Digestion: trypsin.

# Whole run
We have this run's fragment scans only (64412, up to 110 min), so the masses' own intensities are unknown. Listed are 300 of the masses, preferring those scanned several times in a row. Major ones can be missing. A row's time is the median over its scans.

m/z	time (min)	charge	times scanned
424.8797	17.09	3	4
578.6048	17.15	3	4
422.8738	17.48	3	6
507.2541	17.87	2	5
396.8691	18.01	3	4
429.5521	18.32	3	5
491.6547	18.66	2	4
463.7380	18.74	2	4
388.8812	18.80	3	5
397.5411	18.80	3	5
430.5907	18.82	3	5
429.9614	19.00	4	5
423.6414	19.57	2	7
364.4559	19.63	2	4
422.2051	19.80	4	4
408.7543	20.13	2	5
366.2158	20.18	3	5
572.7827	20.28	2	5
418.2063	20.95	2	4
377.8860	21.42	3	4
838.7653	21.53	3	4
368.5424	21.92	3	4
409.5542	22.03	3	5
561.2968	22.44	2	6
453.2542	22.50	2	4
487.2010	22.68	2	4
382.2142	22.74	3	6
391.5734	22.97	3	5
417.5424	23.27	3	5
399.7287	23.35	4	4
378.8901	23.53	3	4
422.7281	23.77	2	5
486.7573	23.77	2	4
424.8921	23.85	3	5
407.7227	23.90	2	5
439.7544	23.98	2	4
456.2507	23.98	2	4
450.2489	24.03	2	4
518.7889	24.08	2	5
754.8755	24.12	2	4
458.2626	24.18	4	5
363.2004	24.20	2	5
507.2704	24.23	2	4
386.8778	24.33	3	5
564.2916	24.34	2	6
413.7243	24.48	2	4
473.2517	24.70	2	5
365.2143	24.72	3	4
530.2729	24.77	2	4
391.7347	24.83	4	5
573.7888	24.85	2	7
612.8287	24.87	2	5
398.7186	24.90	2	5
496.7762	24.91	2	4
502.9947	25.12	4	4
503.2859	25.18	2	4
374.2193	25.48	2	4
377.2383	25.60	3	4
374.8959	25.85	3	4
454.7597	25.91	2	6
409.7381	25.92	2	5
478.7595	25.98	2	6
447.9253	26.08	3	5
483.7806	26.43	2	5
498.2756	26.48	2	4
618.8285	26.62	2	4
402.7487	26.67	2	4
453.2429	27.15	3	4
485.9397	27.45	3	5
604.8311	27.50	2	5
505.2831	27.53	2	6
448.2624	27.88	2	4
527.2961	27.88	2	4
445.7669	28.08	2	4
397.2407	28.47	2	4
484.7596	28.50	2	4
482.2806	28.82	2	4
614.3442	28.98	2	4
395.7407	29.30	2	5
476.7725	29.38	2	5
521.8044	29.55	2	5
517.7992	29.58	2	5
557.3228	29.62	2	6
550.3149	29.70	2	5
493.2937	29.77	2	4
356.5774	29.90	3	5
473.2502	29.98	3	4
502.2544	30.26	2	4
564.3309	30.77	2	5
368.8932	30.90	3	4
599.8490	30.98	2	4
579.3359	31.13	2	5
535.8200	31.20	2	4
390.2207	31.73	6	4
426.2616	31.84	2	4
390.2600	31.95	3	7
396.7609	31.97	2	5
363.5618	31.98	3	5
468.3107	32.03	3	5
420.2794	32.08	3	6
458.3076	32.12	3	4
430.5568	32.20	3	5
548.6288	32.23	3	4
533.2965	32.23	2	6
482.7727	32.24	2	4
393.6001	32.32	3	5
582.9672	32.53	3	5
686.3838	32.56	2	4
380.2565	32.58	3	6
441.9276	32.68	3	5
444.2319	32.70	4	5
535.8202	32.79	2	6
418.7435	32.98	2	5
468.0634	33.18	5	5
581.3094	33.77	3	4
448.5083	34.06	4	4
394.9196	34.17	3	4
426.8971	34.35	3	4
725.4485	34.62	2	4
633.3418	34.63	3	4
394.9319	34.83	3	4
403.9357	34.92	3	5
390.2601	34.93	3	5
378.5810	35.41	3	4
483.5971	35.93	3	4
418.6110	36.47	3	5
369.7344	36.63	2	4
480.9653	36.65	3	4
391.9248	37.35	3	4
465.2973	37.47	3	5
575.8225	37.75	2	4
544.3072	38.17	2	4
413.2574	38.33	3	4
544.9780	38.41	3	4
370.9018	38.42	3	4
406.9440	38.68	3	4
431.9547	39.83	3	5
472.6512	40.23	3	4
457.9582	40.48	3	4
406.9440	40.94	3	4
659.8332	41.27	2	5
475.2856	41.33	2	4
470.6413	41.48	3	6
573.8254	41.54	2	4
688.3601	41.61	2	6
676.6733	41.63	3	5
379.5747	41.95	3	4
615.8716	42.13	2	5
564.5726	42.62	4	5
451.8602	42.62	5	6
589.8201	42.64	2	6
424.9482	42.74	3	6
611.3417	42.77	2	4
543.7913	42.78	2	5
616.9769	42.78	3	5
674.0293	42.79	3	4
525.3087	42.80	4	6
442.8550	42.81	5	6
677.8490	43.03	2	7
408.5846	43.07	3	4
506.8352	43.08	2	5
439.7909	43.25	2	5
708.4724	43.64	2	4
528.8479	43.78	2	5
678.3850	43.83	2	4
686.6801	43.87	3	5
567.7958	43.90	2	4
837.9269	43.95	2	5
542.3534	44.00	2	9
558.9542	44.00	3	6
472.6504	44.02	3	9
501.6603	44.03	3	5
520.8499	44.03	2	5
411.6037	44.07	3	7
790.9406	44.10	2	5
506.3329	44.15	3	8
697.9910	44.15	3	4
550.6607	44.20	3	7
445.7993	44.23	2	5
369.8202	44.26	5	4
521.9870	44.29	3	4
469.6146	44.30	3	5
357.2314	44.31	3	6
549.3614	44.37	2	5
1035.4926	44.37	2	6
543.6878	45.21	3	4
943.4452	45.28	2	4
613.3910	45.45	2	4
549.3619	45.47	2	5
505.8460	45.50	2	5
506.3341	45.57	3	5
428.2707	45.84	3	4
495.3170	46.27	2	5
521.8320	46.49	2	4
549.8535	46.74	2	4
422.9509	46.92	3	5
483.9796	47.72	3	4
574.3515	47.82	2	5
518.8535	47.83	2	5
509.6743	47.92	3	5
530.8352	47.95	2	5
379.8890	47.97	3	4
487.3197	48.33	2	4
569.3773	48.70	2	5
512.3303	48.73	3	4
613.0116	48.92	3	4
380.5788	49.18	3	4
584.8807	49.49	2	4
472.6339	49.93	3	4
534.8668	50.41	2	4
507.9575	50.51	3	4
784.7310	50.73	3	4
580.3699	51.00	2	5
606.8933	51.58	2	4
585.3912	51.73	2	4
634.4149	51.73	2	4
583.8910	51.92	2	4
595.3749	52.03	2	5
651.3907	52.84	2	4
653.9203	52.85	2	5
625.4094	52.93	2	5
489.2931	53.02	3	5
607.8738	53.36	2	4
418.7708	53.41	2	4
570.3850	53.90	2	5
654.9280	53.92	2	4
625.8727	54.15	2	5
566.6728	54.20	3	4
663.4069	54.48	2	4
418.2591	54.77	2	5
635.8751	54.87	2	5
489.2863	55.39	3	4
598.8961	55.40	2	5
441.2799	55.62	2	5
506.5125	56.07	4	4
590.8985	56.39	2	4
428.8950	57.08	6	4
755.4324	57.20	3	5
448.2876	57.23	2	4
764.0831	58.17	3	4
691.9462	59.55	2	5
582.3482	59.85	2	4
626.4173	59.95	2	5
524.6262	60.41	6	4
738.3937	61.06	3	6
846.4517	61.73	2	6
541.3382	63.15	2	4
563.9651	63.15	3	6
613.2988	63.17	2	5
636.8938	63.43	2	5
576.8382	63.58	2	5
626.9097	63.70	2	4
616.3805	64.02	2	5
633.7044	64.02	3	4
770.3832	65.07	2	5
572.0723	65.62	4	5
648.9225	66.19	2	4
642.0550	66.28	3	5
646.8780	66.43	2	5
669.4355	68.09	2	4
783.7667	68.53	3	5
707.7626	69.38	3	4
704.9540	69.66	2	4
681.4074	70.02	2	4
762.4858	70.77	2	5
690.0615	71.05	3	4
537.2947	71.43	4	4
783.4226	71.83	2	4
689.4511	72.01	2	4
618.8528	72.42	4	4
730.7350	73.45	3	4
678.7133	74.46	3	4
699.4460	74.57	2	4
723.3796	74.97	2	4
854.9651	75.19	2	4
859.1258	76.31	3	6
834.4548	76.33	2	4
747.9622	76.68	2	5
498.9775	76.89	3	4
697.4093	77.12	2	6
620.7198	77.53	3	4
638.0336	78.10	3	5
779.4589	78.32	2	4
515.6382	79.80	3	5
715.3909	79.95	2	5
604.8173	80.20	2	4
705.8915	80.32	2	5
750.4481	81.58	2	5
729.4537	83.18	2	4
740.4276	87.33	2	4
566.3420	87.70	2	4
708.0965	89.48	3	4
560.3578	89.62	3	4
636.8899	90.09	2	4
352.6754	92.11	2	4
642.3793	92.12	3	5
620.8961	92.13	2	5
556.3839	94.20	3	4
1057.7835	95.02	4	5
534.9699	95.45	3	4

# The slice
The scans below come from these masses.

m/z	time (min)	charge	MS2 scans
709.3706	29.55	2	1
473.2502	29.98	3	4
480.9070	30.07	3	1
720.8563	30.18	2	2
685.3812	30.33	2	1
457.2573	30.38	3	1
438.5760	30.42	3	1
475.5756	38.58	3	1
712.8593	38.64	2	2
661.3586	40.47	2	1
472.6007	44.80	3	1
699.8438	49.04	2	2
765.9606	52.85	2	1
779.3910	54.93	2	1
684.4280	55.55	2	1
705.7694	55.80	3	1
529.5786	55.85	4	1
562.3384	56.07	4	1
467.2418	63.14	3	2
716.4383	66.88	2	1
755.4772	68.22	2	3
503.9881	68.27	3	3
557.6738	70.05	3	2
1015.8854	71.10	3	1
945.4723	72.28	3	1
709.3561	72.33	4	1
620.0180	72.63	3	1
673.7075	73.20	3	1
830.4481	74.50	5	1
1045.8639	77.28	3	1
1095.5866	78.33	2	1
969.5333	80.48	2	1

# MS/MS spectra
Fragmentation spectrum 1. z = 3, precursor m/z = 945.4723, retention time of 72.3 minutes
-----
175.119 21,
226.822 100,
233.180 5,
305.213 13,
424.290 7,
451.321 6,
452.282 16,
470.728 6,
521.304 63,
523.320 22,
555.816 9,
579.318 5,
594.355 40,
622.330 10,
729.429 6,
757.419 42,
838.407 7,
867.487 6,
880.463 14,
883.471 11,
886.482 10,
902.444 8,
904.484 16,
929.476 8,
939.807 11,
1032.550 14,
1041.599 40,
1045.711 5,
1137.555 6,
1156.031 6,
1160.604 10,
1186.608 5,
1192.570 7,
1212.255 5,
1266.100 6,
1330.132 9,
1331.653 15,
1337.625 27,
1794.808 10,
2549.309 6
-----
Assignments: y_1 (175.119); y_6 (1041.599); y_6²⁺ (521.304); y_8²⁺ (622.330); b_1 (452.282); b_2 (523.320); b_3 (594.355); b_4 (757.419); b_5 (904.484); b_6 (1032.550); b_7 (1160.604); b_5-H2O (886.482); a_1 (424.290); a_4 (729.429); cleaved tag (305.213)
Shortlist:
1) [TMTpro]-FAAYFQQGNMESN[Deamidated]GK[TMTpro]YVDR: strong, 90%

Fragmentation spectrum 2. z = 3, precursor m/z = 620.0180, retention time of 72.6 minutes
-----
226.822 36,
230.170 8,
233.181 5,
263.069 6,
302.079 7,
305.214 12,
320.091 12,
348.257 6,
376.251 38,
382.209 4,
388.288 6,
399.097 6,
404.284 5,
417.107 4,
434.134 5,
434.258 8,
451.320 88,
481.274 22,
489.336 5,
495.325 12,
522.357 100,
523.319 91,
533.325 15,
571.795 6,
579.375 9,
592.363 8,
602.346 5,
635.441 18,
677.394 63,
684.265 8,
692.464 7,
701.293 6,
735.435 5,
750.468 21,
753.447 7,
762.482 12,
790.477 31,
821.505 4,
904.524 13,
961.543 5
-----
Assignments: y_1 (451.320); y_2 (522.357); y_3 (635.441); y_4 (750.468); b_1 (376.251); b_2 (523.319); b_4 (677.394); b_5 (790.477); b_6 (904.524); b_7 (961.543); a_1 (348.257); a_2 (495.325); a_5 (762.482); M[Oxidation]D internal (263.069); GM[Oxidation]D internal (320.091); PGLN internal (382.209); NGM[Oxidation]D internal (434.134); cleaved tag (305.214)
Shortlist:
1) [TMTpro]-AFPGLNGM[Oxidation]DLAK[TMTpro]: very strong, 99%

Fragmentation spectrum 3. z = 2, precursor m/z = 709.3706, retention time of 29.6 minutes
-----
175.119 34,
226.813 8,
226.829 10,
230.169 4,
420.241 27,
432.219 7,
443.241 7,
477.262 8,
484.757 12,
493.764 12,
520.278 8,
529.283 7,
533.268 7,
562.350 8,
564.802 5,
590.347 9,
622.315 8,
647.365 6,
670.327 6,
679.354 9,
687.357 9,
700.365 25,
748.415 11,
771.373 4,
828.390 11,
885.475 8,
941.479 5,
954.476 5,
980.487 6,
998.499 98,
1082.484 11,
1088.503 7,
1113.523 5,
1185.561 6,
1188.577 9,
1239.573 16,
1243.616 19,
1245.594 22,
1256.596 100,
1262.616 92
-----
Assignments: y_1 (175.119); y_4 (432.219); y_5 (533.268); y_6 (670.327); y_7 (771.373); y_8 (828.390); y_9 (941.479); y_10 (998.499); b_1 (420.241); b_2 (477.262); b_3 (590.347); b_4 (647.365); b_5 (748.415); b_6 (885.475); b_6²⁺ (443.241); b_7²⁺ (493.764); b_8²⁺ (529.283); b_9²⁺ (564.802); b_10 (1243.616); b_10²⁺ (622.315); y_10-H2O (980.487); b_7-H2O²⁺ (484.757); b_8-H2O²⁺ (520.278); a_3 (562.350); precursor-H2O²⁺ (700.365)
Shortlist:
1) [TMTpro]-DGIGTHTAADR: very strong, 99%

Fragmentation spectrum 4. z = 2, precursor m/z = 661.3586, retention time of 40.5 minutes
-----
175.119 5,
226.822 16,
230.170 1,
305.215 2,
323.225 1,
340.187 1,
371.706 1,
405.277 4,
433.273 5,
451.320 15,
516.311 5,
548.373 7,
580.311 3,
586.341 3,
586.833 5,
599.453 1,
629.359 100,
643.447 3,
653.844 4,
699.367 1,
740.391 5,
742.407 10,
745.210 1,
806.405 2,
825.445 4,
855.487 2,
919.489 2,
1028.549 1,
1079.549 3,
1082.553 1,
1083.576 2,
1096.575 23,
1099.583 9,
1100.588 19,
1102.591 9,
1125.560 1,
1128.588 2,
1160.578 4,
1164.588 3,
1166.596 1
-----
Assignments: y_1 (175.119); y_4 (516.311); y_6 (742.407); y_6²⁺ (371.706); b_1 (433.273); b_2 (580.311); b_4 (806.405); b_5 (919.489); y_7-CH4SO (825.445); b_5-CH4SO (855.487); a_1 (405.277); precursor-CH4SO²⁺ (629.359); cleaved tag (305.215)
Shortlist:
1) [TMTpro]-QM[Oxidation]PEIVER: strong, 85%

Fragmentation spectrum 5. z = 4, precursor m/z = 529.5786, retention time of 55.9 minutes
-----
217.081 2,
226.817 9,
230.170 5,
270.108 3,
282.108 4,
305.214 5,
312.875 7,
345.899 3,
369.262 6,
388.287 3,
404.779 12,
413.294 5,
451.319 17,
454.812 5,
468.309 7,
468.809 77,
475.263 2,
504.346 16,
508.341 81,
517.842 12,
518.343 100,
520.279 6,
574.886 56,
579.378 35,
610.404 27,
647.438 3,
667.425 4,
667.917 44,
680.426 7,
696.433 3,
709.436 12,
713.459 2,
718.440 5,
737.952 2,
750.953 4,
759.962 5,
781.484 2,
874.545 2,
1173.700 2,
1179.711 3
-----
Assignments: y_1 (451.319); y_2 (508.341); y_3 (579.378); y_4 (680.426); b_1²⁺ (369.262); b_2²⁺ (404.779); b_3²⁺ (468.809); b_4²⁺ (518.343); b_5²⁺ (574.886); b_6²⁺ (610.404); b_7²⁺ (667.917); b_8²⁺ (718.440); y_7-H2O²⁺ (475.263); b_8-H2O²⁺ (709.436); b_9-H2O²⁺ (759.962); DT internal (217.081); cleaved tag (305.214)
Shortlist:
1) [TMTpro]-K[TMTpro]AQVLADTTAGK[TMTpro]: very strong, 99%

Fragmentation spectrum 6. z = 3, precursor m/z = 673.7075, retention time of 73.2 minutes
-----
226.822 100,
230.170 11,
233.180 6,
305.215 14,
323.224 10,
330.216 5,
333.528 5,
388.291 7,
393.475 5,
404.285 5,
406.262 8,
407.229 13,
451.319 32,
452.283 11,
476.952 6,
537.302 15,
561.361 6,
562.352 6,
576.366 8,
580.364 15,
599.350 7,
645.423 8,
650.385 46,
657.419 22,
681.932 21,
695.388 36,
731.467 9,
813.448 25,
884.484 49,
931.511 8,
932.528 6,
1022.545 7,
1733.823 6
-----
Assignments: y_1 (451.319); y_2 (580.364); y_3 (695.388); y_7 (1022.545); b_1 (406.262); b_2 (537.302); b_3 (650.385); b_4 (813.448); b_5 (884.484); y_2-H2O (562.352); cleaved tag (305.215)
Shortlist:
1) [TMTpro]-TMLYAINGGVDEK[TMTpro]: very strong, 99%

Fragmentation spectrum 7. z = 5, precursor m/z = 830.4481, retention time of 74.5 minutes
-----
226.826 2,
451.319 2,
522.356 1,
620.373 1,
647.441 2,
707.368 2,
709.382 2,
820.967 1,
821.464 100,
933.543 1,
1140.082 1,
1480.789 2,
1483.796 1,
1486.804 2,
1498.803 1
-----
Assignments: y_1 (451.319); y_3 (647.441); b_14²⁺ (1140.082)
Shortlist:
1) [TMTpro]-EQTPEK[TMTpro]ETEVQNEQPVVEEIVQAQEPVK[TMTpro] via the M+1 peak: very weak, 30%
2) [TMTpro]-EQTPEK[TMTpro]ETEVQNEQPVVEEIVQ[Deamidated]AQEPVK[TMTpro]: very weak, 10%
3) [TMTpro]-EQTPEK[TMTpro]ETEVQNEQPVVEEIVQAQ[Deamidated]EPVK[TMTpro]: very weak, 10%
4) [TMTpro]-EQTPEK[TMTpro]ETEVQN[Deamidated]EQPVVEEIVQAQEPVK[TMTpro]: very weak, 5%

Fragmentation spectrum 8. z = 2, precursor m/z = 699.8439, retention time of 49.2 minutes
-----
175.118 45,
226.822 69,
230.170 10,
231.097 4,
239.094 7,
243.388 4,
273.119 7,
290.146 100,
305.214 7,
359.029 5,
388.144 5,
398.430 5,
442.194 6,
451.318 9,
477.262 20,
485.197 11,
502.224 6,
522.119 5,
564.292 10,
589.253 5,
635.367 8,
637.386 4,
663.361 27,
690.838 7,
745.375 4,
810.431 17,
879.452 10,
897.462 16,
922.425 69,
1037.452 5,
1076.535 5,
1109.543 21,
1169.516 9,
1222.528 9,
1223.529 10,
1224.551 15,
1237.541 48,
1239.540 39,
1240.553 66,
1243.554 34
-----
Assignments: y_1 (175.118); y_2 (290.146); y_4 (502.224); y_5 (589.253); y_8 (922.425); y_9 (1037.452); b_2 (477.262); b_3 (564.292); b_4 (663.361); b_5 (810.431); b_6 (897.462); b_8 (1109.543); y_2-NH3 (273.119); y_3-NH3 (388.144); y_4-NH3 (485.197); b_6-H2O (879.452); a_4 (635.367); precursor-H2O²⁺ (690.838); cleaved tag (305.214)
Shortlist:
1) [TMTpro]-GDSVFSPDDR: very strong, 99%

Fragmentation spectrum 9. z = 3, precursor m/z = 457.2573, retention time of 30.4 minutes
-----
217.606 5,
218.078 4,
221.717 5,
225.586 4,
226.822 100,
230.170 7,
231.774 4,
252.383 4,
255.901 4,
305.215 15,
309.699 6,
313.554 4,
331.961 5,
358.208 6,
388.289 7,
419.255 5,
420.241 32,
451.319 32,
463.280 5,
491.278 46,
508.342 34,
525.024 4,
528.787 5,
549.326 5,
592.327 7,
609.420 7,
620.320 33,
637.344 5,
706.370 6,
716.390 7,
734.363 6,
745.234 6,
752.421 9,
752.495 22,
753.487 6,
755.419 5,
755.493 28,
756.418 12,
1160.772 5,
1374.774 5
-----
Assignments: y_1 (451.319); y_2 (508.342); b_1 (420.241); b_2 (491.278); b_3 (620.320); b_4 (734.363); a_2 (463.280); a_3 (592.327); a_4 (706.370); cleaved tag (305.215)
Shortlist:
1) [TMTpro]-DAENQGK[TMTpro]: very strong, 99%

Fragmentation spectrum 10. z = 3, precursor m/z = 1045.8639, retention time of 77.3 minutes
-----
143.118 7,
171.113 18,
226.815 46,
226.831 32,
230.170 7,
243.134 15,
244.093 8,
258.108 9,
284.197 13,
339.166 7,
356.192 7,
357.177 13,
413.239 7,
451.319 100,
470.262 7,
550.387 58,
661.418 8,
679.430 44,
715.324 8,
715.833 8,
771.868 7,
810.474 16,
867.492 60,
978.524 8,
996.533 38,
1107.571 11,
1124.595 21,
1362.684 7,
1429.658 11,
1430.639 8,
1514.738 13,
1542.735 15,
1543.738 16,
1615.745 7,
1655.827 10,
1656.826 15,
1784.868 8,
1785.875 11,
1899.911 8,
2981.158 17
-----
Assignments: y_1 (451.319); y_2 (550.387); y_3 (679.430); y_4 (810.474); y_5 (867.492); y_6 (996.533); y_7 (1124.595); b_2 (171.113); b_3 (284.197); b_4 (413.239); b_13 (1429.658); b_13²⁺ (715.324); b_14 (1542.735); b_14²⁺ (771.868); b_15 (1655.827); b_16 (1784.868); y_3-H2O (661.418); y_6-H2O (978.524); y_7-NH3 (1107.571); a_2 (143.118); a_14 (1514.738); IE internal (243.134); EN internal (244.093); QE internal (258.108); NLQ internal (356.192); DQL internal (357.177); DQLL internal (470.262); b_14 iso1 (1543.738); b_15 iso1 (1656.826); b_16 iso1 (1785.875)
Shortlist:
1) AVIESENSAERDQLLENLQEGMEVK[TMTpro]: very strong, 99%

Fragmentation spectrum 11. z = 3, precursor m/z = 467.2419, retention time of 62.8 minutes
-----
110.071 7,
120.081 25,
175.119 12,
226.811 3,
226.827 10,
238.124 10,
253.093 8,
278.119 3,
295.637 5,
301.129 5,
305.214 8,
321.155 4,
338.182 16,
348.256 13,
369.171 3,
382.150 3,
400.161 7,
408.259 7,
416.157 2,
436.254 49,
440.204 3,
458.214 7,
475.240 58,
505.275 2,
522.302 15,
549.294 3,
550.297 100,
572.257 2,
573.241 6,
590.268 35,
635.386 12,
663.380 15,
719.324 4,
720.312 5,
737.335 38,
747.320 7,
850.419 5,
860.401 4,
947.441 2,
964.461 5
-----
Assignments: y_1 (175.119); y_2 (338.182); y_3 (475.240); y_3²⁺ (238.124); y_4 (590.268); y_4²⁺ (295.637); y_5 (737.335); y_5²⁺ (369.171); y_6 (850.419); y_7 (964.461); b_1 (436.254); b_2 (550.297); b_3 (663.380); y_2-NH3 (321.155); y_3-NH3 (458.214); y_4-H2O (572.257); y_4-NH3 (573.241); y_5-H2O (719.324); y_5-NH3 (720.312); y_7-NH3 (947.441); a_1 (408.259); a_2 (522.302); a_3 (635.386); DH internal (253.093); HY internal (301.129); FDH internal (400.161); DHY internal (416.157); H immonium (110.071); F immonium (120.081); cleaved tag (305.214)
Shortlist:
1) [TMTpro]-MNIFDHYR: very strong, 99%

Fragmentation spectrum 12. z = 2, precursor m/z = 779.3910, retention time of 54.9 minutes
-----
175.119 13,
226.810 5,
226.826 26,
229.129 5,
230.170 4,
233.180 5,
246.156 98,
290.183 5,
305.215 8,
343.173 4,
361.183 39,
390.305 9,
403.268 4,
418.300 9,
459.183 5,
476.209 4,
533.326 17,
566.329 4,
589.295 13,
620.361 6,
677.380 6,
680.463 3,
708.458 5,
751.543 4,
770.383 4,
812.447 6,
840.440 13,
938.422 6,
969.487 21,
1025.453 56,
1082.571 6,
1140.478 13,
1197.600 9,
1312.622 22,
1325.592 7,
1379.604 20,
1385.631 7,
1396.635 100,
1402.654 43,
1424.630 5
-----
Assignments: y_1 (175.119); y_2 (246.156); y_3 (361.183); y_4 (476.209); y_5 (589.295); y_8 (938.422); y_9 (1025.453); y_10 (1140.478); b_1 (418.300); b_2 (533.326); b_3 (620.361); b_4 (677.380); b_5 (840.440); b_6 (969.487); b_7 (1082.571); b_8 (1197.600); b_9 (1312.622); y_2-NH3 (229.129); y_3-H2O (343.173); y_4-NH3 (459.183); a_1 (390.305); a_5 (812.447); precursor-H2O²⁺ (770.383); cleaved tag (305.215)
Shortlist:
1) [TMTpro]-LDSGYEIDDAR: very strong, 99%

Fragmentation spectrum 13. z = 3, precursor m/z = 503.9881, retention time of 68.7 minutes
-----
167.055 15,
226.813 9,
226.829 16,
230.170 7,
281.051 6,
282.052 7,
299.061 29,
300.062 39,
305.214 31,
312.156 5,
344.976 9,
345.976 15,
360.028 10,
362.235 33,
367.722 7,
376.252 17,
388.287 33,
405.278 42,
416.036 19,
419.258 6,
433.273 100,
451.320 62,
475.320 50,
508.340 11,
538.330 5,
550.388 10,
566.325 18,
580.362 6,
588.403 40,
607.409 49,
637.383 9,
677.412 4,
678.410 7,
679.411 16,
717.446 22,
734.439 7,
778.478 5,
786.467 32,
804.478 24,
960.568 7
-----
Assignments: y_1 (451.320); y_2 (550.388); y_3 (607.409); b_1 (376.252); b_2 (475.320); b_3 (588.403); b_4 (717.446); b_5 (804.478); b_7 (960.568); b_5-H2O (786.467); cleaved tag (305.214)
Shortlist:
1) [TMTpro]-AVLESVGVK[TMTpro]: very strong, 99%

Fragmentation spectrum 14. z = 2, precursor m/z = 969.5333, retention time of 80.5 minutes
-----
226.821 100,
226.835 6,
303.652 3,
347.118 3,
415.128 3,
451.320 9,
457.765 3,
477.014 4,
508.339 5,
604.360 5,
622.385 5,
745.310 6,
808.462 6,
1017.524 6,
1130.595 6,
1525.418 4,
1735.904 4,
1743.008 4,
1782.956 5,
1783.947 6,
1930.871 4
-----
Assignments: y_1 (451.320); y_2 (508.339); y_3 (622.385); y_4 (808.462); b_3 (604.360); b_6 (1017.524); b_7 (1130.595)
Shortlist:
1) [TMTpro]-GLEYSYLWNGK[TMTpro]: very strong, 99%

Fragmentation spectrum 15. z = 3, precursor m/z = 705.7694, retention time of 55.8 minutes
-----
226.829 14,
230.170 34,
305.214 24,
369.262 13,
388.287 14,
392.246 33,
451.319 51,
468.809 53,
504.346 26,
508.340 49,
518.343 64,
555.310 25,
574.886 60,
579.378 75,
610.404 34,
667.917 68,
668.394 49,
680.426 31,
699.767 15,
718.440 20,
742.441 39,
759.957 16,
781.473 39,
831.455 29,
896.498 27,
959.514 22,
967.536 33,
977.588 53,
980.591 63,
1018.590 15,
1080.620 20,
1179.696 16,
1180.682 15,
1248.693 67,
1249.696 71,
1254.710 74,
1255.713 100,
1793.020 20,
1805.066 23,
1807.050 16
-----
Same neutral mass as scan 5, at another charge and at about the same time. Recurring here: that scan's b_5²⁺, b_6²⁺, b_7²⁺, b_8²⁺, y_1, y_2, y_3 and y_4.
Assignments: y_1 (451.319); y_2 (508.340); y_3 (579.378); y_4 (680.426); y_5 (781.473); y_6 (896.498); y_7 (967.536); y_8 (1080.620); y_9 (1179.696); b_1²⁺ (369.262); b_3²⁺ (468.809); b_4²⁺ (518.343); b_5²⁺ (574.886); b_6²⁺ (610.404); b_7²⁺ (667.917); b_8²⁺ (718.440); b_9-H2O²⁺ (759.957); precursor-H2O³⁺ (699.767); cleaved tag (305.214)
Shortlist:
1) [TMTpro]-K[TMTpro]AQVLADTTAGK[TMTpro]: very strong, 99%

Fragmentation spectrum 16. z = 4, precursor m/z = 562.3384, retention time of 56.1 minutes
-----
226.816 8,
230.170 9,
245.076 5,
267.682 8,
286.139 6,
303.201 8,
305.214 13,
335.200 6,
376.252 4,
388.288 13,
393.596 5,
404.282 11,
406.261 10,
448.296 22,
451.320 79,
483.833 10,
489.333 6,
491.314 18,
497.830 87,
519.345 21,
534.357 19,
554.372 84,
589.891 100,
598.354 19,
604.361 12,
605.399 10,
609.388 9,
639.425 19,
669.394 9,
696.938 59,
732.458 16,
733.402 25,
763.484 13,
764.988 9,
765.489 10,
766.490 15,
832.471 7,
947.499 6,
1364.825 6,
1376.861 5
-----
Assignments: y_1 (451.320); y_2 (598.354); y_3 (669.394); y_3²⁺ (335.200); b_3²⁺ (448.296); b_4²⁺ (497.830); b_5²⁺ (554.372); b_6²⁺ (589.891); b_7²⁺ (639.425); b_8²⁺ (696.938); b_9²⁺ (732.458); y_2-CH4SO (534.357); y_3-CH4SO²⁺ (303.201); AVD internal (286.139); cleaved tag (305.214)
Shortlist:
1) [TMTpro]-K[TMTpro]GTVIAVDANAM[Oxidation]K[TMTpro]: very strong, 99%
Probable co-eluting peptide: [TMTpro]-LADEVDESAK[TMTpro]/3 at m/z 562.31, with b_2 (489.333); b_3 (604.361); y_3 (609.388); b_4 (733.402); b_5 (832.471); b_6 (947.499)

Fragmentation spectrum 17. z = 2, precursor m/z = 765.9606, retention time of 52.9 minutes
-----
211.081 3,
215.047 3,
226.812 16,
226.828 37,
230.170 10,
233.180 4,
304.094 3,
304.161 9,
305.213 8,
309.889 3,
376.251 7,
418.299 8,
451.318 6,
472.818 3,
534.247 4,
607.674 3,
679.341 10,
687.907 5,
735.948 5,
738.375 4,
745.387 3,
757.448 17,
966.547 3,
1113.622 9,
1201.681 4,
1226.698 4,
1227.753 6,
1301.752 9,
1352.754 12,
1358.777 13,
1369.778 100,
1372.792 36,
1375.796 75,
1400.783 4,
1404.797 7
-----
Assignments: y_2 (304.161); y_4 (534.247); y_5 (966.547); y_6 (1113.622); b_1 (418.299); b_5 (1227.753); precursor-NH3²⁺ (757.448); cleaved tag (305.213)
Shortlist:
1) [TMTpro]-IFK[TMTpro]TEER: strong, 90%

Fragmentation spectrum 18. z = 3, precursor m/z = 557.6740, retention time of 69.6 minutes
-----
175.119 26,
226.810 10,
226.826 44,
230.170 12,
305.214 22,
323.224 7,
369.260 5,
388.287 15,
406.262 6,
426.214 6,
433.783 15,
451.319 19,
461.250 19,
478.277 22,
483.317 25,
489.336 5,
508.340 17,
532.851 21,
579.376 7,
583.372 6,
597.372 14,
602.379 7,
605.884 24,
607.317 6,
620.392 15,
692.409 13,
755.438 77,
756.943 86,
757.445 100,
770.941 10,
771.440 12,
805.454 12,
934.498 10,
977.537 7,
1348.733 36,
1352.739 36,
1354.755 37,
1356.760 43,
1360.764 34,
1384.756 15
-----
Assignments: y_1 (175.119); y_3 (478.277); y_4 (607.317); y_6 (805.454); y_7 (934.498); b_1²⁺ (369.260); b_2²⁺ (433.783); b_3²⁺ (483.317); b_4²⁺ (532.851); b_5²⁺ (597.372); b_6²⁺ (692.409); y_3-NH3 (461.250); cleaved tag (305.214)
Shortlist:
1) [TMTpro]-K[TMTpro]EVVEW[Trp->Kynurenin]LR: strong, 90%

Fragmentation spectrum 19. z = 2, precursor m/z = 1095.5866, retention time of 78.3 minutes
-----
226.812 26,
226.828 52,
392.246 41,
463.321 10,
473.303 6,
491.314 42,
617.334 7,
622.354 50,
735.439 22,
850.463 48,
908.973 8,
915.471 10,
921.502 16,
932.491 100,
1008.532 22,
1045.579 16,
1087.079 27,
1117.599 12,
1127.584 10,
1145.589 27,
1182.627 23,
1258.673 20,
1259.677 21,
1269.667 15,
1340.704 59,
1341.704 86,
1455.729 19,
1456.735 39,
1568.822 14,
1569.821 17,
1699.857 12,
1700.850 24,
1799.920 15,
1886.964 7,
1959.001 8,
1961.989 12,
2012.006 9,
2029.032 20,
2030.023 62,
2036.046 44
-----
Assignments: y_5 (617.334); y_8 (932.491); y_9 (1045.579); y_10 (1182.627); y_11 (1269.667); y_12 (1340.704); y_13 (1455.729); y_14 (1568.822); y_15 (1699.857); b_1 (392.246); b_2 (491.314); b_3 (622.354); b_4 (735.439); b_5 (850.463); b_6 (921.502); b_7 (1008.532); b_8 (1145.589); b_9 (1258.673); y_8-NH3 (915.471); b_2-H2O (473.303); b_8-H2O (1127.584); a_2 (463.321); a_8 (1117.599); precursor-NH3²⁺ (1087.079); b_9 iso1 (1259.677); y_12 iso1 (1341.704); y_14 iso1 (1569.821); y_15 iso1 (1700.850)
Shortlist:
1) [TMTpro]-SVMIDASHLPFAQNISR: very strong, 99%

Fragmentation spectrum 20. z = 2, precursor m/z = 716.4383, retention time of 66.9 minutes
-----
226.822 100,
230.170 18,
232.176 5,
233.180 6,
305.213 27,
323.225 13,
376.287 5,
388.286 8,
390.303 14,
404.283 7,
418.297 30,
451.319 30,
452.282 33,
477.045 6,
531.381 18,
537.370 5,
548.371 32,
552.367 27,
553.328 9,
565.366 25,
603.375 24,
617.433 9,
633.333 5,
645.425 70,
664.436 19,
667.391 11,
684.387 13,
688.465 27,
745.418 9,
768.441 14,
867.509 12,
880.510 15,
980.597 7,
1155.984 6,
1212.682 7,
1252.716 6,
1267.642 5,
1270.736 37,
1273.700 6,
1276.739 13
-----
Assignments: y_1 (451.319); y_2 (552.367); y_3 (667.391); y_4 (768.441); y_5 (867.509); y_6 (980.597); b_1 (452.282); b_2 (565.366); b_3 (664.436); b_5 (880.510); a_2 (537.370); cleaved tag (305.213)
Shortlist:
1) [TMTpro]-FIVTDTK[TMTpro]: very strong, 99%

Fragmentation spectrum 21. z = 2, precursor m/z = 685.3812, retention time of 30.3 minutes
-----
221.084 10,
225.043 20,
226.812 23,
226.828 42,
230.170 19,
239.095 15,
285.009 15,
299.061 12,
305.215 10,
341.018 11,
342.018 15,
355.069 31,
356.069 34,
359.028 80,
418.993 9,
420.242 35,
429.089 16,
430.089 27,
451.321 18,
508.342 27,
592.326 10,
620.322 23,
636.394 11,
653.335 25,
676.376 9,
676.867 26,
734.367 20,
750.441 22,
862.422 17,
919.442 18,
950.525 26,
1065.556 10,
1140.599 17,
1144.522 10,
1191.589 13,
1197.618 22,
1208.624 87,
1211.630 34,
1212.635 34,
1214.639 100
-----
The same neutral mass as scan 9, in a different charge state and at about the same time. Shared peaks include scan 9's b_1, b_3, b_4, y_1 and y_2.
Assignments: y_1 (451.321); y_2 (508.342); y_3 (636.394); y_4 (750.441); y_6 (950.525); b_1 (420.242); b_3 (620.322); b_4 (734.367); b_5 (862.422); b_6 (919.442); a_3 (592.326); precursor-H2O²⁺ (676.376); precursor-NH3²⁺ (676.867); cleaved tag (305.215)
Shortlist:
1) [TMTpro]-DAENQGK[TMTpro]: very strong, 99%

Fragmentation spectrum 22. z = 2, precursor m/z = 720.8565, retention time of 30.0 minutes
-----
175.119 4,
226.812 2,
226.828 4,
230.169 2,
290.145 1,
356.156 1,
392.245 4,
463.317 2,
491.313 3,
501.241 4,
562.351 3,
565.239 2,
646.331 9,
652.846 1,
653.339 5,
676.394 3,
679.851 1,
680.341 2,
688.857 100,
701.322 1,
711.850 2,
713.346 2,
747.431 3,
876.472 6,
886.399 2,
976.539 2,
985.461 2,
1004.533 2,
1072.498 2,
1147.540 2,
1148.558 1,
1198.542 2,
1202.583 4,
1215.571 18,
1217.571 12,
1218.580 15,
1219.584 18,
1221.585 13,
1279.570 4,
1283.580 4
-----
Assignments: y_1 (175.119); y_2 (290.145); y_4 (565.239); b_1 (392.245); b_2 (491.313); b_3 (562.351); b_4 (676.394); b_5 (747.431); b_6 (876.472); b_7 (1004.533); y_4-CH4SO (501.241); y_6-CH4SO (701.322); y_8-CH4SO (886.399); a_2 (463.317); a_7 (976.539); precursor-CH4SO²⁺ (688.857); precursor-H2O²⁺ (711.850)
Shortlist:
1) [TMTpro]-SVANAEQM[Oxidation]DR: strong, 90%

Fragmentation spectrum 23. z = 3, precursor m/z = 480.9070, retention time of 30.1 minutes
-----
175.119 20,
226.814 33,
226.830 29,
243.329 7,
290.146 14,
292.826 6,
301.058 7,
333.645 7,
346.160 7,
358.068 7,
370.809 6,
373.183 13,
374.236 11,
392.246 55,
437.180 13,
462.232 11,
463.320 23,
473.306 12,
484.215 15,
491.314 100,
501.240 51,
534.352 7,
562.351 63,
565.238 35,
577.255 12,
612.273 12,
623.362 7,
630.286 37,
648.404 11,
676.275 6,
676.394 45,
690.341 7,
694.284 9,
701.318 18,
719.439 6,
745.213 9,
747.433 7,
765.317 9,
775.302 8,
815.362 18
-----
The same neutral mass as scan 22, at another charge and at about the same time. Recurring here: that scan's b_1, b_2, b_3, b_4, b_5, y_1, y_2 and y_4.
Assignments: y_1 (175.119); y_2 (290.146); y_3 (437.180); y_4 (565.238); y_5 (694.284); y_6 (765.317); b_1 (392.246); b_2 (491.314); b_3 (562.351); b_4 (676.394); b_5 (747.433); y_3-CH4SO (373.183); y_4-CH4SO (501.240); y_5-CH4SO (630.286); y_5-H2O (676.275); y_6-CH4SO (701.318); y_7-CH4SO (815.362); b_2-H2O (473.306); a_2 (463.320); a_3 (534.352); a_4 (648.404); a_5 (719.439)
Shortlist:
1) [TMTpro]-SVANAEQM[Oxidation]DR: very strong, 99%

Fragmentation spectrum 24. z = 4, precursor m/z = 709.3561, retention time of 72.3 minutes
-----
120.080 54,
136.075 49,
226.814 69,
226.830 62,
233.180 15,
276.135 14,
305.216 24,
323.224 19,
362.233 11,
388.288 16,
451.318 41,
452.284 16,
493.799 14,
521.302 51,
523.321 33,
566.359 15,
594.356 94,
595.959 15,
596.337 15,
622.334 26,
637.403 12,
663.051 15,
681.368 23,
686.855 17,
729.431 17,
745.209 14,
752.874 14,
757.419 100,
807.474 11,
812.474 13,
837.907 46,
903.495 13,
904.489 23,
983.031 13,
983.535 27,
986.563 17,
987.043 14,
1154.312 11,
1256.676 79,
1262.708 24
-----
Same neutral mass as scan 1, in a different charge state and at about the same time. The peaks in common include scan 1's b_1, b_2, b_3, b_4, b_5, y_6²⁺ and y_8²⁺.
Assignments: y_6²⁺ (521.302); y_8²⁺ (622.334); y_9²⁺ (686.855); y_12²⁺ (837.907); b_1 (452.284); b_2 (523.321); b_3 (594.356); b_4 (757.419); b_5 (904.489); a_3 (566.359); FQ internal (276.135); F immonium (120.080); Y immonium (136.075); cleaved tag (305.216)
Shortlist:
1) [TMTpro]-FAAYFQQGNMESN[Deamidated]GK[TMTpro]YVDR: strong, 95%

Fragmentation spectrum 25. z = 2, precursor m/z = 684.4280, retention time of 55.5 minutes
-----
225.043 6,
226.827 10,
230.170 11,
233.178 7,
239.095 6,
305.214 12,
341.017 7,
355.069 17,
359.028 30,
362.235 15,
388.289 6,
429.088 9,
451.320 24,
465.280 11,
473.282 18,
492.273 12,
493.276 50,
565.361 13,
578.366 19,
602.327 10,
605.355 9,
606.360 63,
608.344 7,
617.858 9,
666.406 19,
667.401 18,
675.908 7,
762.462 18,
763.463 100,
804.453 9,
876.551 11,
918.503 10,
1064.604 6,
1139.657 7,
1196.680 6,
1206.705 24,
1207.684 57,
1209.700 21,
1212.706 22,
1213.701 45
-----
Assignments: y_1 (451.320); b_1 (362.235); b_6 (804.453); precursor-NH3²⁺ (675.908); cleaved tag (305.214)
Shortlist:
1) [TMTpro]-GSLANGLK[TMTpro]: strong, 90%
Probable co-eluting peptide: [TMTpro]-GMLPTNK[TMTpro]/2 at m/z 684.91, with b_2 (493.276); y_2 (565.361); b_3 (606.360); y_3 (666.406); y_4 (763.463); y_5 (876.551); b_6 (918.503)

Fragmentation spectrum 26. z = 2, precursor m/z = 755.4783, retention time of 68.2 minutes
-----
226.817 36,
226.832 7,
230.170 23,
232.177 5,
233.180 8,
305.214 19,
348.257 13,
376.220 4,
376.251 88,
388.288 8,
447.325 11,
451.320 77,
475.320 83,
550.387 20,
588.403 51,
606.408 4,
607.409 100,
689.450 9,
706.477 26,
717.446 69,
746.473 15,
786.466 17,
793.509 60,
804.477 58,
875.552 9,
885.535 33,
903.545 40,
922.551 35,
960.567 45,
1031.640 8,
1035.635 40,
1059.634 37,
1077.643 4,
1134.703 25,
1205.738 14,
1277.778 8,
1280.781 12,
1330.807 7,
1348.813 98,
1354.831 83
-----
Same neutral mass as scan 13, in a different charge state and at about the same time. Recurring here: scan 13's b_2, b_3, b_4, b_5, b_7, y_1, y_2 and y_3.
Assignments: y_1 (451.320); y_2 (550.387); y_3 (607.409); y_4 (706.477); y_5 (793.509); y_6 (922.551); y_7 (1035.635); y_8 (1134.703); b_1 (376.251); b_2 (475.320); b_3 (588.403); b_4 (717.446); b_5 (804.477); b_6 (903.545); b_7 (960.567); b_8 (1059.634); y_4-NH3 (689.450); b_5-H2O (786.466); b_6-H2O (885.535); a_1 (348.257); a_2 (447.325); a_6 (875.552); a_8 (1031.640); precursor-H2O²⁺ (746.473); cleaved tag (305.214)
Shortlist:
1) [TMTpro]-AVLESVGVK[TMTpro]: very strong, 99%

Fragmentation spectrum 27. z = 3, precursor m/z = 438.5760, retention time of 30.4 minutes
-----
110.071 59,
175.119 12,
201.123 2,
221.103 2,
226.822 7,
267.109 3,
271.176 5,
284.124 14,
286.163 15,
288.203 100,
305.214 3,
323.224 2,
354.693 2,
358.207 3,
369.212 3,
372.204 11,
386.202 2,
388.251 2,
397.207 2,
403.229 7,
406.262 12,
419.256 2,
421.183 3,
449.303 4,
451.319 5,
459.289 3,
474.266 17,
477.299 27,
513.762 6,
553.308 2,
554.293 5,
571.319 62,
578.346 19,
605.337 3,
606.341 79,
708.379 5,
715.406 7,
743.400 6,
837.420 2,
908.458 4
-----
Assignments: y_1 (175.119); y_2 (288.203); y_3 (403.229); y_4 (474.266); y_5 (571.319); y_5²⁺ (286.163); y_6 (708.379); y_6²⁺ (354.693); y_7 (837.420); y_8 (908.458); b_1 (406.262); b_2 (477.299); b_3 (606.341); b_4 (743.400); b_4²⁺ (372.204); b_7²⁺ (513.762); y_2-NH3 (271.176); y_3-NH3 (386.202); y_5-H2O (553.308); y_5-NH3 (554.293); b_2-H2O (459.289); a_2 (449.303); a_3 (578.346); a_4 (715.406); EH internal (267.109); PAD internal (284.124); PADI internal (397.207); HPAD internal (421.183); H immonium (110.071); cleaved tag (305.214)
Shortlist:
1) [TMTpro]-TAEHPADIR: very strong, 99%

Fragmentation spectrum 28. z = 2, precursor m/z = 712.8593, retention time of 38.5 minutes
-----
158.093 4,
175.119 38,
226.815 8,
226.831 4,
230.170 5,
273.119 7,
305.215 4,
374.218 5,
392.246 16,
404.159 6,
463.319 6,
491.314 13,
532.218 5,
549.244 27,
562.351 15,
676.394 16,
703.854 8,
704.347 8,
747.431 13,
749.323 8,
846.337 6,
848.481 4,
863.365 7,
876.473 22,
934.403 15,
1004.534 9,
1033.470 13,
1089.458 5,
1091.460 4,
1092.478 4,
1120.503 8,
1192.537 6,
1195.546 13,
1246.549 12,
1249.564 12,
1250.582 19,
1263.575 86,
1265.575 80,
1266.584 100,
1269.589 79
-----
Compared with scan 22, this peptide measures about 15.99 Da lighter. Recurring here: that scan's b_1, b_2, b_3, b_4, b_5, b_6, b_7 and y_1. Shifted by that mass: that scan's y_4 to 549.244.
Assignments: y_1 (175.119); y_4 (549.244); y_6 (749.323); y_7 (863.365); y_8 (934.403); y_9 (1033.470); b_1 (392.246); b_2 (491.314); b_3 (562.351); b_4 (676.394); b_5 (747.431); b_6 (876.473); b_7 (1004.534); y_1-NH3 (158.093); y_2-NH3 (273.119); y_3-NH3 (404.159); y_4-NH3 (532.218); y_7-NH3 (846.337); a_2 (463.319); a_6 (848.481); precursor-H2O²⁺ (703.854); precursor-NH3²⁺ (704.347); cleaved tag (305.215)
Shortlist:
1) [TMTpro]-SVANAEQMDR: very strong, 99%

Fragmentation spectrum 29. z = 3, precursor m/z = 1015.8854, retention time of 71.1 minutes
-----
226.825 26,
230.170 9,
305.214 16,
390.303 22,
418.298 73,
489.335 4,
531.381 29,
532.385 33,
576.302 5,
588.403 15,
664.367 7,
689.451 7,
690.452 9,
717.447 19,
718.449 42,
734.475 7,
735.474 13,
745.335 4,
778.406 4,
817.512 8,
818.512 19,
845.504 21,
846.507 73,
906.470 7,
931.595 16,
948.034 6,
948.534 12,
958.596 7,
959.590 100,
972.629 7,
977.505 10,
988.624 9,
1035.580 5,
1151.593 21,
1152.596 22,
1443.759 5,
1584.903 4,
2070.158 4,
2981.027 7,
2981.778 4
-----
Assignments: y_11 (1151.593); y_11²⁺ (576.302); b_1 (418.298); b_3 (664.367); b_4 (778.406); b_5 (906.470); b_6 (977.505); b_12²⁺ (948.034); a_1 (390.303); cleaved tag (305.214); b_12²⁺ iso1 (948.534); y_11 iso1 (1152.596)
Shortlist:
1) [TMTpro]-LMDNQAPTTSVK[TMTpro]PPSGPNGAWLR: strong, 90%

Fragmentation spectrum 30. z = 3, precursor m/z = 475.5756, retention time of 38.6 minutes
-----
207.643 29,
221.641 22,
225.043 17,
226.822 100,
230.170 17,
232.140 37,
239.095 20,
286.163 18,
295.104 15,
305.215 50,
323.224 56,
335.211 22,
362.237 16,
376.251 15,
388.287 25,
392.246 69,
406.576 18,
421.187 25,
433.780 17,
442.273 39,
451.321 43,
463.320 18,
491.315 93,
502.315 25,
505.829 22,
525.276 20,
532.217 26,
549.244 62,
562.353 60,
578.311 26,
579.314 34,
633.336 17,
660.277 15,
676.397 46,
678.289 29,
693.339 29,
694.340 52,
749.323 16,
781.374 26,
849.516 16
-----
The same neutral mass as scan 28, in a different charge state and at about the same time. The peaks in common include scan 28's b_1, b_2, b_3, b_4, y_4 and y_6.
Assignments: y_3 (421.187); y_4 (549.244); y_5 (678.289); y_6 (749.323); b_1 (392.246); b_2 (491.315); b_3 (562.353); b_4 (676.397); y_4-NH3 (532.217); y_5-H2O (660.277); a_2 (463.320); cleaved tag (305.215)
Shortlist:
1) [TMTpro]-SVANAEQMDR: very strong, 99%

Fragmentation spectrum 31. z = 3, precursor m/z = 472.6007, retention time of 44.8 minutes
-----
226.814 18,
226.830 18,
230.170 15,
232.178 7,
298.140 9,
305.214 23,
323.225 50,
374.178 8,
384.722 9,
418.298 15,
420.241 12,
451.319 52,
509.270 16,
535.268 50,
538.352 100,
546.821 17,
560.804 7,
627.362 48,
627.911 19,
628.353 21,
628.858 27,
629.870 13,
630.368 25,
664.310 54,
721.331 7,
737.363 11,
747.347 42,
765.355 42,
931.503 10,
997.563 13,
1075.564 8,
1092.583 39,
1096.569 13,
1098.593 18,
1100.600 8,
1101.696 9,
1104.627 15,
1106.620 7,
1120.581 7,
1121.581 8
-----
Assignments: y_1 (451.319); y_2 (538.352); b_1 (420.241); b_2 (535.268); b_3 (664.310); b_4 (765.355); b_4-H2O (747.347); a_4 (737.363); cleaved tag (305.214)
Shortlist:
1) [TMTpro]-DDETLSK[TMTpro]: very strong, 99%

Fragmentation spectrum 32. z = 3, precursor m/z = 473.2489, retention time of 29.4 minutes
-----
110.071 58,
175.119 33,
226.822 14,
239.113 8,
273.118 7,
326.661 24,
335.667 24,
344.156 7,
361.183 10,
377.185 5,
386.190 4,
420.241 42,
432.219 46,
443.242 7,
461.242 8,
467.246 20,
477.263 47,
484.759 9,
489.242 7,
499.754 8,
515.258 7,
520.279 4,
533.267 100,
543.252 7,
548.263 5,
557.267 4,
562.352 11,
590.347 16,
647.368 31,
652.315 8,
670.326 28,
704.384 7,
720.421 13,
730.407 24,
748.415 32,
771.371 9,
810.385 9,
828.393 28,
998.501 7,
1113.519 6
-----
The same neutral mass as scan 3, at another charge and at about the same time. Recurring here: that scan's b_6²⁺, y_1, y_4, y_5, y_6, y_7, y_8 and y_10.
Assignments: y_1 (175.119); y_3 (361.183); y_4 (432.219); y_5 (533.267); y_6 (670.326); y_6²⁺ (335.667); y_7 (771.371); y_7²⁺ (386.190); y_8 (828.393); y_10 (998.501); y_10²⁺ (499.754); b_1 (420.241); b_2 (477.263); b_3 (590.347); b_4 (647.368); b_5 (748.415); b_6²⁺ (443.242); y_2-NH3 (273.118); y_3-NH3 (344.156); y_5-H2O (515.258); y_6-H2O (652.315); y_6-H2O²⁺ (326.661); y_7-H2O²⁺ (377.185); y_8-H2O (810.385); b_5-H2O (730.407); b_7-H2O²⁺ (484.759); b_8-H2O²⁺ (520.279); a_3 (562.352); a_5 (720.421); precursor-H2O³⁺ (467.246); TH internal (239.113); H immonium (110.071)
Shortlist:
1) [TMTpro]-DGIGTHTAADR: very strong, 99%

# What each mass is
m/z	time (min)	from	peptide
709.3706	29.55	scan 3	[TMTpro]-DGIGTHTAADR
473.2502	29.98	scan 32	[TMTpro]-DGIGTHTAADR
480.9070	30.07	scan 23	[TMTpro]-SVANAEQM[Oxidation]DR
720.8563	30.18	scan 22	[TMTpro]-SVANAEQM[Oxidation]DR
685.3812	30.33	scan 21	[TMTpro]-DAENQGK[TMTpro]
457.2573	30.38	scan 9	[TMTpro]-DAENQGK[TMTpro]
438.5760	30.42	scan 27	[TMTpro]-TAEHPADIR
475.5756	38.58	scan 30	[TMTpro]-SVANAEQMDR
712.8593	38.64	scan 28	[TMTpro]-SVANAEQMDR
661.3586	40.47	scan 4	[TMTpro]-QM[Oxidation]PEIVER
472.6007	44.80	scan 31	[TMTpro]-DDETLSK[TMTpro]
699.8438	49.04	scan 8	[TMTpro]-GDSVFSPDDR
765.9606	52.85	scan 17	[TMTpro]-IFK[TMTpro]TEER
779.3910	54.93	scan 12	[TMTpro]-LDSGYEIDDAR
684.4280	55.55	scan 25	[TMTpro]-GSLANGLK[TMTpro]
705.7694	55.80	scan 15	[TMTpro]-K[TMTpro]AQVLADTTAGK[TMTpro]
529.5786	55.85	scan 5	[TMTpro]-K[TMTpro]AQVLADTTAGK[TMTpro]
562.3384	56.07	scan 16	[TMTpro]-K[TMTpro]GTVIAVDANAM[Oxidation]K[TMTpro]
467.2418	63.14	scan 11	[TMTpro]-MNIFDHYR
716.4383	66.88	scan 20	[TMTpro]-FIVTDTK[TMTpro]
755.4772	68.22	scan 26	[TMTpro]-AVLESVGVK[TMTpro]
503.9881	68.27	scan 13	[TMTpro]-AVLESVGVK[TMTpro]
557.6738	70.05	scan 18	[TMTpro]-K[TMTpro]EVVEW[Trp->Kynurenin]LR
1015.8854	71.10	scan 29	[TMTpro]-LMDNQAPTTSVK[TMTpro]PPSGPNGAWLR
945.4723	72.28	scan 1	[TMTpro]-FAAYFQQGNMESN[Deamidated]GK[TMTpro]YVDR
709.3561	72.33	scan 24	[TMTpro]-FAAYFQQGNMESN[Deamidated]GK[TMTpro]YVDR
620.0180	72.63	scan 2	[TMTpro]-AFPGLNGM[Oxidation]DLAK[TMTpro]
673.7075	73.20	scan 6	[TMTpro]-TMLYAINGGVDEK[TMTpro]
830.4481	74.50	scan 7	[TMTpro]-EQTPEK[TMTpro]ETEVQNEQPVVEEIVQAQEPVK[TMTpro] via the M+1 peak (only a guess)
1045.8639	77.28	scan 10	AVIESENSAERDQLLENLQEGMEVK[TMTpro]
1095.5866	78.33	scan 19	[TMTpro]-SVMIDASHLPFAQNISR
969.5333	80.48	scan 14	[TMTpro]-GLEYSYLWNGK[TMTpro]